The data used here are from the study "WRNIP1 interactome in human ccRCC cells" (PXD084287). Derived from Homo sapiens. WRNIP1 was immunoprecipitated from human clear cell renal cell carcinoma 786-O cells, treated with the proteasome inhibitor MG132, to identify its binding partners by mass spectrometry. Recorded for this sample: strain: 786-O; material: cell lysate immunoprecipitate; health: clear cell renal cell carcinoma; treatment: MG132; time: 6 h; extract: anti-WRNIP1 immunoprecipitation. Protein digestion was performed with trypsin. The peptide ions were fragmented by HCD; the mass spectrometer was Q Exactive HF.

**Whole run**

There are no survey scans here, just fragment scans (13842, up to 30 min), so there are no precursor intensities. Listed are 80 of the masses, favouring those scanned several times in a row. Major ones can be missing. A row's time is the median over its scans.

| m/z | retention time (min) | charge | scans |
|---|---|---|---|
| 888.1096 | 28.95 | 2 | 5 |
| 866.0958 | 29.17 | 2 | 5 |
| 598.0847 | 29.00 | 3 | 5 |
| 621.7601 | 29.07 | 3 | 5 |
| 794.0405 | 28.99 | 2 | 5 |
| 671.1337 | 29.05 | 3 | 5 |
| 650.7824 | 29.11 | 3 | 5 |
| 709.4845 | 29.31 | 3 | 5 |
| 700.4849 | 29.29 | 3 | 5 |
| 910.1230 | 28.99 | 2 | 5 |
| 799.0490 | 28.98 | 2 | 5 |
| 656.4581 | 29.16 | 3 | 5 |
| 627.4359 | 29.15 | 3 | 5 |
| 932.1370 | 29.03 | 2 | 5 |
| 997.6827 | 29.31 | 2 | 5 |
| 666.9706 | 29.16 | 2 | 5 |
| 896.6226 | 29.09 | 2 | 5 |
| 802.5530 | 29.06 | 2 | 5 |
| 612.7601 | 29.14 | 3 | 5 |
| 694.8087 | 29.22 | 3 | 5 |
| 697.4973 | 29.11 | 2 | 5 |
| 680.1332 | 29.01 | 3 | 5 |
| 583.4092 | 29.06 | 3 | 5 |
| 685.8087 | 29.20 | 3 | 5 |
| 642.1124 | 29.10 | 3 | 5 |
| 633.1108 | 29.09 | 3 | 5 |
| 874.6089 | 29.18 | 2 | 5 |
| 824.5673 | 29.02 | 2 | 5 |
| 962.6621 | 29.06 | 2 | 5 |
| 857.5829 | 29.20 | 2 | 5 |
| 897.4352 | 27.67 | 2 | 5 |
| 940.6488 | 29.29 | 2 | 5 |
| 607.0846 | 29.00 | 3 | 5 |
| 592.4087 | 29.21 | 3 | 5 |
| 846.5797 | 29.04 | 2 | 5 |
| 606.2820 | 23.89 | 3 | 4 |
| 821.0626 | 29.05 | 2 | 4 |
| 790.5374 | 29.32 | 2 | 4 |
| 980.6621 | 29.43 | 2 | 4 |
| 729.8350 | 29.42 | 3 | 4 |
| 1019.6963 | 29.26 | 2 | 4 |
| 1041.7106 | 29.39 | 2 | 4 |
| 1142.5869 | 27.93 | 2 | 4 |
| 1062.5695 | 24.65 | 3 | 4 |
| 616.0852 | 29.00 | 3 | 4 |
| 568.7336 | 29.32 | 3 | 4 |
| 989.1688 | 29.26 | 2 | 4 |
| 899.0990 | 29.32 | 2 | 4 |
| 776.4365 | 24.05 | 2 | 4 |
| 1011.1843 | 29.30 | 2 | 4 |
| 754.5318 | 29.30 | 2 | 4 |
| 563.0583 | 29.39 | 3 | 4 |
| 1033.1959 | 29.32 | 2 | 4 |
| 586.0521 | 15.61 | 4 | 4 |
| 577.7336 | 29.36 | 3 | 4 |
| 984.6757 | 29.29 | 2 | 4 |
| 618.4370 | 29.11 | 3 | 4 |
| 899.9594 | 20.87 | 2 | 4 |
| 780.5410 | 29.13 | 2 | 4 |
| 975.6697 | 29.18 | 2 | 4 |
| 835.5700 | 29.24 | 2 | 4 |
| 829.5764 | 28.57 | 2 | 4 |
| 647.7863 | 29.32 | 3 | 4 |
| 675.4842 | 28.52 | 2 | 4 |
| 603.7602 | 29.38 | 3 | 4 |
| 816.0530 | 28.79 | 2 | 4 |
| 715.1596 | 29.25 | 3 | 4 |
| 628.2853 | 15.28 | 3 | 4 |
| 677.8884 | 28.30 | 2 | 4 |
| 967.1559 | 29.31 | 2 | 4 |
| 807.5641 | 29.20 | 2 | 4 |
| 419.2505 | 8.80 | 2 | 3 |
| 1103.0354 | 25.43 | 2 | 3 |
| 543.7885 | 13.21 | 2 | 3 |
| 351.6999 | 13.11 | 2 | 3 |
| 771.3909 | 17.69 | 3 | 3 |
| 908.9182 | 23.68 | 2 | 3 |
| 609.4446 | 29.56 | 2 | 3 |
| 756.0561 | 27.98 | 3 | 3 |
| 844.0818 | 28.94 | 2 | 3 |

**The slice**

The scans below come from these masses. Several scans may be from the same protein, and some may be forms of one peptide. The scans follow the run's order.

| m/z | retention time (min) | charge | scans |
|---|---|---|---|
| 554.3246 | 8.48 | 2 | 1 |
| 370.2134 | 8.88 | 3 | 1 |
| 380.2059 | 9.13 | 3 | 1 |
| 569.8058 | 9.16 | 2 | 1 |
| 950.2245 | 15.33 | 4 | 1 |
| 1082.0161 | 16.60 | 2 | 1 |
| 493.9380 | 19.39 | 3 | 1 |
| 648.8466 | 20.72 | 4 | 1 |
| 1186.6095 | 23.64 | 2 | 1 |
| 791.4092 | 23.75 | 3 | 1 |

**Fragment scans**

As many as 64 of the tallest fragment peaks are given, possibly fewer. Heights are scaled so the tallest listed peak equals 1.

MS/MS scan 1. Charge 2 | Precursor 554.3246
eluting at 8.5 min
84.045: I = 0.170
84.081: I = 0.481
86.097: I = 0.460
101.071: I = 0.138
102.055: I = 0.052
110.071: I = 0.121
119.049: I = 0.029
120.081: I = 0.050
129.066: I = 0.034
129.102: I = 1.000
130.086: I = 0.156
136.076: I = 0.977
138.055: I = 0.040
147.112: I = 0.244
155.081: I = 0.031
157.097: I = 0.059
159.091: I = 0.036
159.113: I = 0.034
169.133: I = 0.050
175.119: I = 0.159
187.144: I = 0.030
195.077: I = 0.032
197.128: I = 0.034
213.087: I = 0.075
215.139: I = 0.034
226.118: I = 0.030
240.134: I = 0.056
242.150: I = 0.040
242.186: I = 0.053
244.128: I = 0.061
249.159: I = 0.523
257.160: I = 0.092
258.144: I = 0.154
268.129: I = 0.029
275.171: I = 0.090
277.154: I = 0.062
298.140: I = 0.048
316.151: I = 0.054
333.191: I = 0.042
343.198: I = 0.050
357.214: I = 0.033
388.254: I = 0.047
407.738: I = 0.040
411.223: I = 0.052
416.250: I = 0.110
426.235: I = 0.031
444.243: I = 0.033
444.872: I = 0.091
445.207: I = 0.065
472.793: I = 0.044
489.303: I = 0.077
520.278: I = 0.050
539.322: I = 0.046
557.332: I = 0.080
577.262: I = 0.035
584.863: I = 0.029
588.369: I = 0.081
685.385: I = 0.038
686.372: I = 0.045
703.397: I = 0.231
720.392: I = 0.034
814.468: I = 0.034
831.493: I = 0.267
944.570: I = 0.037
Identified fragments: 84.045 -> immonium Q-NH3 | 84.081 -> immonium K-NH3 | 86.097 -> immonium L/I | 101.071 -> immonium Q | 129.102 -> y1-H2O | 130.086 -> y1-NH3 | 136.076 -> immonium Y | 147.112 -> y1 | 187.144 -> internal TL-CO | 197.128 -> internal TL-H2O | 215.139 -> internal TL | 242.150 -> internal LQ | 242.186 -> internal LK | 244.128 -> internal KD | 249.159 -> a2 | 257.160 -> y2-H2O | 258.144 -> y2-NH3 | 275.171 -> y2 | 277.154 -> b2 | 298.140 -> internal DVT-H2O | 316.151 -> internal DVT | 343.198 -> y6-H2O++ | 357.214 -> internal LKD | 388.254 -> y3 | 407.738 -> y7-NH3++ | 416.250 -> y7++ | 444.243 -> internal KDVT | 472.793 -> y8++ | 489.303 -> y4 | 520.278 -> b4 | 588.369 -> y5 | 685.385 -> y6-H2O | 686.372 -> y6-NH3 | 703.397 -> y6 | 720.392 -> b6 | 814.468 -> y7-NH3 | 831.493 -> y7 | 944.570 -> y8
First choice: YLKDVTLQK, very strong, 99%
Source protein: Large ribosomal subunit protein uL22 (RPL17, P18621)

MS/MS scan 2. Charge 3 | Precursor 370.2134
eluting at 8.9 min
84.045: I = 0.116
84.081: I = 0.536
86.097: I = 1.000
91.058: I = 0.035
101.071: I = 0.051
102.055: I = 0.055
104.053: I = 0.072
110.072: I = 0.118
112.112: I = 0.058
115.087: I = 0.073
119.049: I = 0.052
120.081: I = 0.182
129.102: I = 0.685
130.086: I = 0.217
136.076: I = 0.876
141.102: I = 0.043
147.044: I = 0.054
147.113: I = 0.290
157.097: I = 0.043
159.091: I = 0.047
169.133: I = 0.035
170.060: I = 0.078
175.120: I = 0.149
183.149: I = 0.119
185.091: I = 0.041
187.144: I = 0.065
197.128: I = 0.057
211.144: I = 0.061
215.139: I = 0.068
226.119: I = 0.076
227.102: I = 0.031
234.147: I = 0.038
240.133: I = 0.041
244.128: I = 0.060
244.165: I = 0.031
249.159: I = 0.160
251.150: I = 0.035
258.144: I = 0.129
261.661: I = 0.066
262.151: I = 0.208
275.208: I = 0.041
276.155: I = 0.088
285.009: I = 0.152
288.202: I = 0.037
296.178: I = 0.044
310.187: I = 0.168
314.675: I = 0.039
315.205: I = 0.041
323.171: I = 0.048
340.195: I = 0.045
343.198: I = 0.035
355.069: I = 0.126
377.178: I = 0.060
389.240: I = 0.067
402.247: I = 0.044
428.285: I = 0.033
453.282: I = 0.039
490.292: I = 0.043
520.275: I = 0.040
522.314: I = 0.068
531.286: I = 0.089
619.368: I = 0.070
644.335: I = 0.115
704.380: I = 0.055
Compared with scan 1, the neutral mass is about 0.98 Da heavier. Recurring here: that scan's b4 and y1. Shifted by that mass: scan 1's y2 to 276.155, y3 to 389.240, y4 to 490.292, y6 to 704.380.
Identified fragments: 84.081 -> immonium K-NH3 | 86.097 -> immonium L/I | 129.102 -> y1-H2O | 130.086 -> y1-NH3 | 136.076 -> immonium Y | 147.113 -> y1 | 249.159 -> a2 | 258.144 -> y2-H2O | 276.155 -> y2 | 343.198 -> internal KDV | 389.240 -> y3 | 490.292 -> y4 | 520.275 -> b4 | 704.380 -> y6
First choice: YLKDVTLQ(+0.98)K, strong, 95%
Source protein: Large ribosomal subunit protein uL22 (RPL17, P18621)

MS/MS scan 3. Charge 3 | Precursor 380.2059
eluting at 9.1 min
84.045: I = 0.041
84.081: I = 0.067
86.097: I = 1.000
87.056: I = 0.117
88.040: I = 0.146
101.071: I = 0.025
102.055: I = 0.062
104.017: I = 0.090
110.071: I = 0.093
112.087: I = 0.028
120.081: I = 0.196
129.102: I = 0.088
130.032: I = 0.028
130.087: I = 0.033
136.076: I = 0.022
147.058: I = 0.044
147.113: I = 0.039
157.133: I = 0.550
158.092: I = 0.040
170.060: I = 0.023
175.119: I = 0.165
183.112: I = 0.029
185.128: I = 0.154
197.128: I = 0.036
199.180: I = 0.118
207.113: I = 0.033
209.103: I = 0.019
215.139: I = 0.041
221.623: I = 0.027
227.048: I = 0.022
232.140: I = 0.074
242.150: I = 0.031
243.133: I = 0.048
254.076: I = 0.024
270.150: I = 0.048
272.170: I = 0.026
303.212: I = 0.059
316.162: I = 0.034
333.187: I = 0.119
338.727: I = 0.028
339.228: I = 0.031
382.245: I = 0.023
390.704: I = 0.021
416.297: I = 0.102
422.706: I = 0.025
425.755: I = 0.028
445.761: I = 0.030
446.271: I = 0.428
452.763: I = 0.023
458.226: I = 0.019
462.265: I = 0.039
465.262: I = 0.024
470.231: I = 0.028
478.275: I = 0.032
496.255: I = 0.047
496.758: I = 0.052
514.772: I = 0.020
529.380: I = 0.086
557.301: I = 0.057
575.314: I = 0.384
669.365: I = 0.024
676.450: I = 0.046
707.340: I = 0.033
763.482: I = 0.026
Identified fragments: 84.081 -> immonium K-NH3 | 86.097 -> immonium L/I | 112.087 -> immonium R-NH3 | 120.081 -> immonium F | 158.092 -> y1-NH3 | 175.119 -> y1 | 303.212 -> y2 | 338.727 -> y5++ | 382.245 -> y6++ | 416.297 -> y3 | 425.755 -> y7++ | 445.761 -> y8-NH3++ | 676.450 -> y5 | 763.482 -> y6
First choice: C(+57.02)AGSSLFLKR, very strong, 98%
Source protein: ATP-binding cassette sub-family A member 10 (ABCA10, Q8WWZ4)

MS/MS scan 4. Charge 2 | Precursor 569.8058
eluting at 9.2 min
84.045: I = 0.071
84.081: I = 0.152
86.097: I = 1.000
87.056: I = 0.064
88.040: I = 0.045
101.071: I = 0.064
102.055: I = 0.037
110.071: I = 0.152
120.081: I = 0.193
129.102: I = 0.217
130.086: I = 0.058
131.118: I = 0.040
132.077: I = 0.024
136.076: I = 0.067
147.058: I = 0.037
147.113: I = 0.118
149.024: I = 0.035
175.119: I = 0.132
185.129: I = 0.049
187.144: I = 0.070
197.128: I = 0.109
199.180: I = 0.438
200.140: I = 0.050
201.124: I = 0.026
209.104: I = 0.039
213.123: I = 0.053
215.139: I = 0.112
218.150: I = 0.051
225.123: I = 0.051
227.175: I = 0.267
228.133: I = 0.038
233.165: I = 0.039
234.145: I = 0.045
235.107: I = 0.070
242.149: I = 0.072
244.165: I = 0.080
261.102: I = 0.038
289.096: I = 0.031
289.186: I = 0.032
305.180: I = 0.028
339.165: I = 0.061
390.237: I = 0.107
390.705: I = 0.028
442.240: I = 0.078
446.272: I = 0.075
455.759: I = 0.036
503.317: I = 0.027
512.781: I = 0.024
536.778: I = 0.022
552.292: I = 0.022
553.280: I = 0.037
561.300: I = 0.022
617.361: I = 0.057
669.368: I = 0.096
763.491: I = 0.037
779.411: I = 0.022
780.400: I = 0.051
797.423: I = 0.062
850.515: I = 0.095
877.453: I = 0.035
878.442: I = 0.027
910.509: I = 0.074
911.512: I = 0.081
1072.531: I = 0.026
Identified fragments: 84.081 -> immonium K-NH3 | 86.097 -> immonium L/I | 120.081 -> immonium F | 175.119 -> y1 | 261.102 -> a3 | 289.096 -> b3 | 561.300 -> p-NH3++ | 763.491 -> y6 | 850.515 -> y7
First choice: C(+57.02)AGSSLFLKR, weak, 45%
Source protein: ATP-binding cassette sub-family A member 10 (ABCA10, Q8WWZ4), if the peptide is right

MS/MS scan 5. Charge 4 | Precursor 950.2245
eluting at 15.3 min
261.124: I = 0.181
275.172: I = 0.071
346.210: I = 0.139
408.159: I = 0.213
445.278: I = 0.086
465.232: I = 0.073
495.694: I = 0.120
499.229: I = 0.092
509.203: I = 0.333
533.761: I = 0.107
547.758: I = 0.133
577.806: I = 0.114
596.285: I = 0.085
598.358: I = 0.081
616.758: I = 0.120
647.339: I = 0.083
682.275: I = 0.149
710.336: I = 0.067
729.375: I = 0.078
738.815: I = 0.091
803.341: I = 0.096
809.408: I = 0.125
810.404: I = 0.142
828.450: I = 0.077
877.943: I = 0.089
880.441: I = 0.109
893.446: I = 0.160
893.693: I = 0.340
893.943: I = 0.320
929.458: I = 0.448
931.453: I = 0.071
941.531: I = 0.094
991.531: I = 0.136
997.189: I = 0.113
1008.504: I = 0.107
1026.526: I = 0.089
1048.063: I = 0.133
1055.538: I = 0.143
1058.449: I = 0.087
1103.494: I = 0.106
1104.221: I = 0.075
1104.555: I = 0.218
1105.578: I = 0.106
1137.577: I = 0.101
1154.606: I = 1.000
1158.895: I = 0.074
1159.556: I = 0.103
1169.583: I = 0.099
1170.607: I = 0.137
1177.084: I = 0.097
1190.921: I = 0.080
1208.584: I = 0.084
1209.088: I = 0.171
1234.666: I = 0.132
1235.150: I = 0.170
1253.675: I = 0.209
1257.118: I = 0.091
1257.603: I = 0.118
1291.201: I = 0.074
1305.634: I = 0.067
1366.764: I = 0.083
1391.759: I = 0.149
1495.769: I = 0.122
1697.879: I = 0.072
Identified fragments: 275.172 -> y2 | 346.210 -> y3 | 408.159 -> internal PYM(+15.99) | 445.278 -> y4 | 465.232 -> y8++ | 577.806 -> y10++ | 710.336 -> internal PKPEEE | 893.446 -> y30++++ | 893.693 -> y30++++ 13C | 893.943 -> y30++++ 13C2 | 929.458 -> y8 | 991.531 -> y17++ | 997.189 -> y25+++ | 1048.063 -> y18++ | 1104.221 -> y28+++ | 1104.555 -> y28+++ 13C | 1137.577 -> y10-NH3 | 1154.606 -> y10 | 1190.921 -> y30+++ | 1234.666 -> y21++ | 1253.675 -> y11 | 1291.201 -> y22++ | 1366.764 -> y12
First choice: INPYM(+15.99)SSPC(+71.04)HIEMILTEKEQIVPKPEEEVAQK, very weak, 30%
Source protein: Large ribosomal subunit protein uL22 (RPL17, P18621), if the peptide is right

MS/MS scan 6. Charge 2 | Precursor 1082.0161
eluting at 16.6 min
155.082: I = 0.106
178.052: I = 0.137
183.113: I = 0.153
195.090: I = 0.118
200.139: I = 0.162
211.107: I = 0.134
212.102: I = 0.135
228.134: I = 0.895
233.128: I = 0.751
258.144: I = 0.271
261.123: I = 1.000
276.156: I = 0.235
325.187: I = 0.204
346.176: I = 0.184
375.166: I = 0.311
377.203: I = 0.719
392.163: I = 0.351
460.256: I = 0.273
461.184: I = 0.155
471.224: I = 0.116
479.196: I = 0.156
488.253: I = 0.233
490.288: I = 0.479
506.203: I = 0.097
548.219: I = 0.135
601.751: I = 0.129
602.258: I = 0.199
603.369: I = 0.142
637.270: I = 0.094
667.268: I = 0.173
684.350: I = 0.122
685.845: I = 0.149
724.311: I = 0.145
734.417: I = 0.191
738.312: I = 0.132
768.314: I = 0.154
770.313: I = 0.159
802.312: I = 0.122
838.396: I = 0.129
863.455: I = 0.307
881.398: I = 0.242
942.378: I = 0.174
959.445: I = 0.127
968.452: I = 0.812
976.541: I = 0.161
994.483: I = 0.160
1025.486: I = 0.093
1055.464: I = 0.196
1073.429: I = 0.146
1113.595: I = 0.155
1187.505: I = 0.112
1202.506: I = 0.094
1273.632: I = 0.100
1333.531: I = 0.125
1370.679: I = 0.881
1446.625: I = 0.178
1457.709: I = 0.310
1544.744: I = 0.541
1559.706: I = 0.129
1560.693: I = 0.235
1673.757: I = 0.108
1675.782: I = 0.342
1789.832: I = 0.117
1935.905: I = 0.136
Identified fragments: 200.139 -> a2 | 211.107 -> b2-NH3 | 212.102 -> internal NP | 228.134 -> b2 | 233.128 -> internal PY-CO | 258.144 -> y2-H2O | 261.123 -> internal PY | 276.156 -> y2 | 325.187 -> b3 | 375.166 -> internal NPY | 377.203 -> y3 | 392.163 -> internal PYM | 460.256 -> a4 | 471.224 -> b4-NH3 | 479.196 -> internal PYMS | 488.253 -> b4 | 490.288 -> y4 | 602.258 -> b5-NH3 | 603.369 -> y5 | 685.845 -> y11++ | 734.417 -> y6 | 768.314 -> internal PC(+57.02)HIEM | 838.396 -> y14++ | 863.455 -> y7 | 959.445 -> y16-H2O++ | 968.452 -> y16++ | 976.541 -> y8 | 1025.486 -> y17++ | 1113.595 -> y9 | 1187.505 -> b10 | 1273.632 -> y10 | 1370.679 -> y11 | 1457.709 -> y12 | 1544.744 -> y13 | 1673.757 -> b14 | 1675.782 -> y14 | 1935.905 -> y16
First choice: INPYMSSPC(+57.02)HIEMILTEK, very strong, 99%
Source protein: Large ribosomal subunit protein uL22 (RPL17, P18621)

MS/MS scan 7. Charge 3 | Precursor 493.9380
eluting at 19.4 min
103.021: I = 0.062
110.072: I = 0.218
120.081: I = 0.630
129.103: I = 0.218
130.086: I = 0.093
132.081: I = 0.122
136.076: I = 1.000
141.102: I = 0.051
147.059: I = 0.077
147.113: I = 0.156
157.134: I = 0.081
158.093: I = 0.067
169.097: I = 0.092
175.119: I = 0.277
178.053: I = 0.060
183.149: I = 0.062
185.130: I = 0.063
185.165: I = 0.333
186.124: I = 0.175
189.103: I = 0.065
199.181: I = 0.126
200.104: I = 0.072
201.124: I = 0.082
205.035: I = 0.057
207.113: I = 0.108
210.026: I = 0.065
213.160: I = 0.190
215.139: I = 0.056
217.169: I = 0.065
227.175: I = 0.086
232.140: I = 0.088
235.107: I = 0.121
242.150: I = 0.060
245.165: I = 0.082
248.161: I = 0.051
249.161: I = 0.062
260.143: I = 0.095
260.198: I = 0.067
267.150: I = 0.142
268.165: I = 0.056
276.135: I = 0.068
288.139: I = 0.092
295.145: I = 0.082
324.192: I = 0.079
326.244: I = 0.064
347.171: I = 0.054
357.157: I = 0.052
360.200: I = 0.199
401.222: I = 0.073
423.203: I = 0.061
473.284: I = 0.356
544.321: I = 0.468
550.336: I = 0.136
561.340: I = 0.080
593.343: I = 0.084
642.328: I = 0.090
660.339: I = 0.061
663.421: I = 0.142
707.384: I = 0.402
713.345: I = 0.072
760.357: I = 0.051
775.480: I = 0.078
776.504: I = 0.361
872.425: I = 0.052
Identified fragments: 136.076 -> immonium Y | 147.059 -> a1 | 158.093 -> y1-NH3 | 175.119 -> y1 | 232.140 -> y2 | 260.143 -> a2 | 288.139 -> b2 | 360.200 -> y3 | 401.222 -> b3 | 473.284 -> y4 | 544.321 -> y5 | 642.328 -> b6-H2O | 660.339 -> b6 | 707.384 -> y6
First choice: C(+71.04)LLTSAIYALQGR, moderate, 75%
Source protein: Superkiller complex protein 3 (SKIC3, Q6PGP7), if the peptide is right

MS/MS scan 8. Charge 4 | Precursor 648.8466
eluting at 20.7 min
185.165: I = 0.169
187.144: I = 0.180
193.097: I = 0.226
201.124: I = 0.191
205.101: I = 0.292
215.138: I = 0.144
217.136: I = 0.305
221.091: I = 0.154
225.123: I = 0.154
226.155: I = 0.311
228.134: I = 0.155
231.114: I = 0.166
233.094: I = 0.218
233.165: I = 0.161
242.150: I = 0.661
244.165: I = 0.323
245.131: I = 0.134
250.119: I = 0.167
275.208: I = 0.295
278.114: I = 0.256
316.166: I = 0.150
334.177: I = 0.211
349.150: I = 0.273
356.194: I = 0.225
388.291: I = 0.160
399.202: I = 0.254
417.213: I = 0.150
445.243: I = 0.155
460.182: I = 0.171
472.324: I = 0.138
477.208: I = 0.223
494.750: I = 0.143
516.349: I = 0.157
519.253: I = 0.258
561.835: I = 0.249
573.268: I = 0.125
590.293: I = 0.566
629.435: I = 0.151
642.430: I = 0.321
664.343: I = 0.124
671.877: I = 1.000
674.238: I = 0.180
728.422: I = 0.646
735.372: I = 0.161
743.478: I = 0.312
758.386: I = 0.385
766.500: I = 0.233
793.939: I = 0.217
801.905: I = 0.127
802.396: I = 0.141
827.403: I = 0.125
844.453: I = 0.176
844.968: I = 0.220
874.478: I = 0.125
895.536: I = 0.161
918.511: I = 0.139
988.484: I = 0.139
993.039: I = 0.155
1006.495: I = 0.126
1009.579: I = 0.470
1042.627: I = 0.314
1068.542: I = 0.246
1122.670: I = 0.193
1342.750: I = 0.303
Identified fragments: 193.097 -> internal GY-CO | 205.101 -> internal TM-CO | 217.136 -> internal ML-CO | 221.091 -> internal GY | 225.123 -> b2-NH3 | 228.134 -> internal LN | 233.094 -> internal TM | 242.150 -> b2 | 245.131 -> internal ML | 250.119 -> internal NY-CO | 275.208 -> y2 | 278.114 -> internal NY | 316.166 -> internal PAF | 334.177 -> internal LGY | 349.150 -> internal NYA | 356.194 -> b3 | 388.291 -> y3 | 417.213 -> internal PAFT | 477.208 -> internal QNYA | 516.349 -> y4 | 519.253 -> b4 | 561.835 -> y9++ | 573.268 -> b5-NH3 | 590.293 -> b5 | 629.435 -> y5 | 671.877 -> y11++ | 728.422 -> y12++ | 758.386 -> b7 | 766.500 -> y6 | 793.939 -> y13++ | 844.453 -> y14++ | 895.536 -> y7 | 988.484 -> b9-H2O | 993.039 -> y17-H2O++ | 1006.495 -> b9 | 1009.579 -> y8 | 1122.670 -> y9 | 1342.750 -> y11
First choice: IQNYAPAFTMLGYLNEHLQLKK, very strong, 99%
Source protein: Superkiller complex protein 3 (SKIC3, Q6PGP7)

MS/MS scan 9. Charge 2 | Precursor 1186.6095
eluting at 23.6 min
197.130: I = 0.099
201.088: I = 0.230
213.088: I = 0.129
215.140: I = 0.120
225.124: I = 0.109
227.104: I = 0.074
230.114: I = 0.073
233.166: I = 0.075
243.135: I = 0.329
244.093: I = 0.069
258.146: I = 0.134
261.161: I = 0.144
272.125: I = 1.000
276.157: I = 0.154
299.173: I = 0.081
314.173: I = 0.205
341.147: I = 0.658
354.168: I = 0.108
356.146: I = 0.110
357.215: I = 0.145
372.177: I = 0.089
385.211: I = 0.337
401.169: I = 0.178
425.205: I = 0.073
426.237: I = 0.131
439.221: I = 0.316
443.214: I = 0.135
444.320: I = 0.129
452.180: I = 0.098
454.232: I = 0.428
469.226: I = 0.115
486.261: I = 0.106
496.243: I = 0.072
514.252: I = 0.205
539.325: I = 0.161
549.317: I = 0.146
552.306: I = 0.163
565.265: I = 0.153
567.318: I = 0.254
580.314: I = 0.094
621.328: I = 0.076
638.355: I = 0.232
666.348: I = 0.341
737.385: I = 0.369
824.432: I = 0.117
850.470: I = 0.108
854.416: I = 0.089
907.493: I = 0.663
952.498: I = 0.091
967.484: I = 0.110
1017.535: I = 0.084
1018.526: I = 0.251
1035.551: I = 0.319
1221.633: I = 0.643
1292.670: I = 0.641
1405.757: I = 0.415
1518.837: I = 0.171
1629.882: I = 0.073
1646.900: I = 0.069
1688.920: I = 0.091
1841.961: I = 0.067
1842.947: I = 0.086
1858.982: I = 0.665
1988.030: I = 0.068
Identified fragments: 201.088 -> internal AE | 213.088 -> internal PD | 215.140 -> internal EL-CO | 225.124 -> internal EL-H2O | 227.104 -> internal EP | 243.135 -> internal EL | 244.093 -> internal DQ | 258.146 -> y2-H2O | 272.125 -> b3 | 276.157 -> y2 | 299.173 -> internal QGL | 314.173 -> internal AEL | 341.147 -> internal PDQ | 354.168 -> internal ELE-H2O | 357.215 -> a4 | 372.177 -> internal ELE | 385.211 -> b4 | 439.221 -> y3 | 443.214 -> internal AELE | 454.232 -> internal PDQL | 486.261 -> a5 | 496.243 -> b5-H2O | 514.252 -> b5 | 552.306 -> y4 | 567.318 -> internal PDQLL | 638.355 -> internal PDQLLA | 666.348 -> y5 | 737.385 -> y6 | 850.470 -> y7 | 907.493 -> y8 | 967.484 -> b9 | 1017.535 -> y9-H2O | 1018.526 -> y9-NH3 | 1035.551 -> y9 | 1221.633 -> y10 | 1292.670 -> y11 | 1405.757 -> y12 | 1518.837 -> y13 | 1629.882 -> y14-NH3 | 1646.900 -> y14 | 1841.961 -> y16-NH3 | 1858.982 -> y16 | 1988.030 -> y17
First choice: AAELEPDQLLAWQGLANLYEK, very strong, 99%
Source protein: Superkiller complex protein 3 (SKIC3, Q6PGP7)

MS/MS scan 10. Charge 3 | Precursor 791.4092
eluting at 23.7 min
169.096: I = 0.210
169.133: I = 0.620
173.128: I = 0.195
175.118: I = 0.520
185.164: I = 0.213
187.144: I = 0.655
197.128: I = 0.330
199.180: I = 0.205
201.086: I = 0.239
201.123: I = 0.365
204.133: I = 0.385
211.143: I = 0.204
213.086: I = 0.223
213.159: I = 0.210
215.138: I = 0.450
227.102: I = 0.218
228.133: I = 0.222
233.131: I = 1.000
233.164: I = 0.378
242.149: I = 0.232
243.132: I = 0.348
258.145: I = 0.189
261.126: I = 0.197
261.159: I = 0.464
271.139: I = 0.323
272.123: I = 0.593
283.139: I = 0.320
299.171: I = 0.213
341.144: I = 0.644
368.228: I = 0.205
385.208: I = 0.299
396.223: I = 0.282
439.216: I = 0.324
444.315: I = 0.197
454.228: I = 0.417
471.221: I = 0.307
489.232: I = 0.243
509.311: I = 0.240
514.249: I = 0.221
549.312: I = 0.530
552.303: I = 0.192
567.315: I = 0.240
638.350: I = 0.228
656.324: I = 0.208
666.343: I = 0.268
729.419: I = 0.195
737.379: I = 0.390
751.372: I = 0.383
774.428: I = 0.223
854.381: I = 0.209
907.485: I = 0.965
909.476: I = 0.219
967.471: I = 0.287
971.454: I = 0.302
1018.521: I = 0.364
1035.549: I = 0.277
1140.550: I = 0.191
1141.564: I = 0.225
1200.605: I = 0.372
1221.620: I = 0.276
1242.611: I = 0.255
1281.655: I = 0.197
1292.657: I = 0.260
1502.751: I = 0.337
Same neutral mass as scan 9, in a different charge state and at about the same time. The peaks in common include that scan's y3, y4, y5, y6, y8, y9, y10 and y11.
Identified fragments: 242.149 -> internal GLA | 258.145 -> y2-H2O | 272.123 -> b3 | 299.171 -> internal QGL | 341.144 -> internal PDQ | 385.208 -> b4 | 439.216 -> y3 | 454.228 -> internal PDQL | 514.249 -> b5 | 552.303 -> y4 | 567.315 -> internal PDQLL | 638.350 -> internal PDQLLA | 666.343 -> y5 | 737.379 -> y6 | 854.381 -> b8 | 907.485 -> y8 | 967.471 -> b9 | 1018.521 -> y9-NH3 | 1035.549 -> y9 | 1221.620 -> y10 | 1292.657 -> y11
First choice: AAELEPDQLLAWQGLANLYEK, very strong, 99%
Source protein: Superkiller complex protein 3 (SKIC3, Q6PGP7)

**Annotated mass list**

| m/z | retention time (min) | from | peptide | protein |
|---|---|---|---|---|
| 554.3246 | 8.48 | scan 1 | YLKDVTLQK | RPL17 |
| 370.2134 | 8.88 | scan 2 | YLKDVTLQ(+0.98)K | RPL17 |
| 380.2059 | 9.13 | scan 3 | C(+57.02)AGSSLFLKR | ABCA10 |
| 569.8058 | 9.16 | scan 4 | C(+57.02)AGSSLFLKR (only a guess) | ABCA10, if the peptide is right |
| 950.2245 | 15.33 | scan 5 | INPYM(+15.99)SSPC(+71.04)HIEMILTEKEQIVPKPEEEVAQK (only a guess) | RPL17, if the peptide is right |
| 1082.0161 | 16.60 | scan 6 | INPYMSSPC(+57.02)HIEMILTEK | RPL17 |
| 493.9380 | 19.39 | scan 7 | C(+71.04)LLTSAIYALQGR (uncertain) | SKIC3, if the peptide is right |
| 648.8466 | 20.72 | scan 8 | IQNYAPAFTMLGYLNEHLQLKK | SKIC3 |
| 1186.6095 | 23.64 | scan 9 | AAELEPDQLLAWQGLANLYEK | SKIC3 |
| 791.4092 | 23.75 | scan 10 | AAELEPDQLLAWQGLANLYEK | SKIC3 |

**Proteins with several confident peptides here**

- Scans 1, 2 and 6: 2 peptides of Large ribosomal subunit protein uL22 (RPL17, P18621). These scans cover residues 47-55 and 136-153 of its 184 residues. Scan 5 may belong here too.
- Scans 8, 9 and 10: 2 peptides of Superkiller complex protein 3 (SKIC3, Q6PGP7). These scans cover residues 66-86 and 976-997 of its 1564 residues. Scan 7 may belong here too.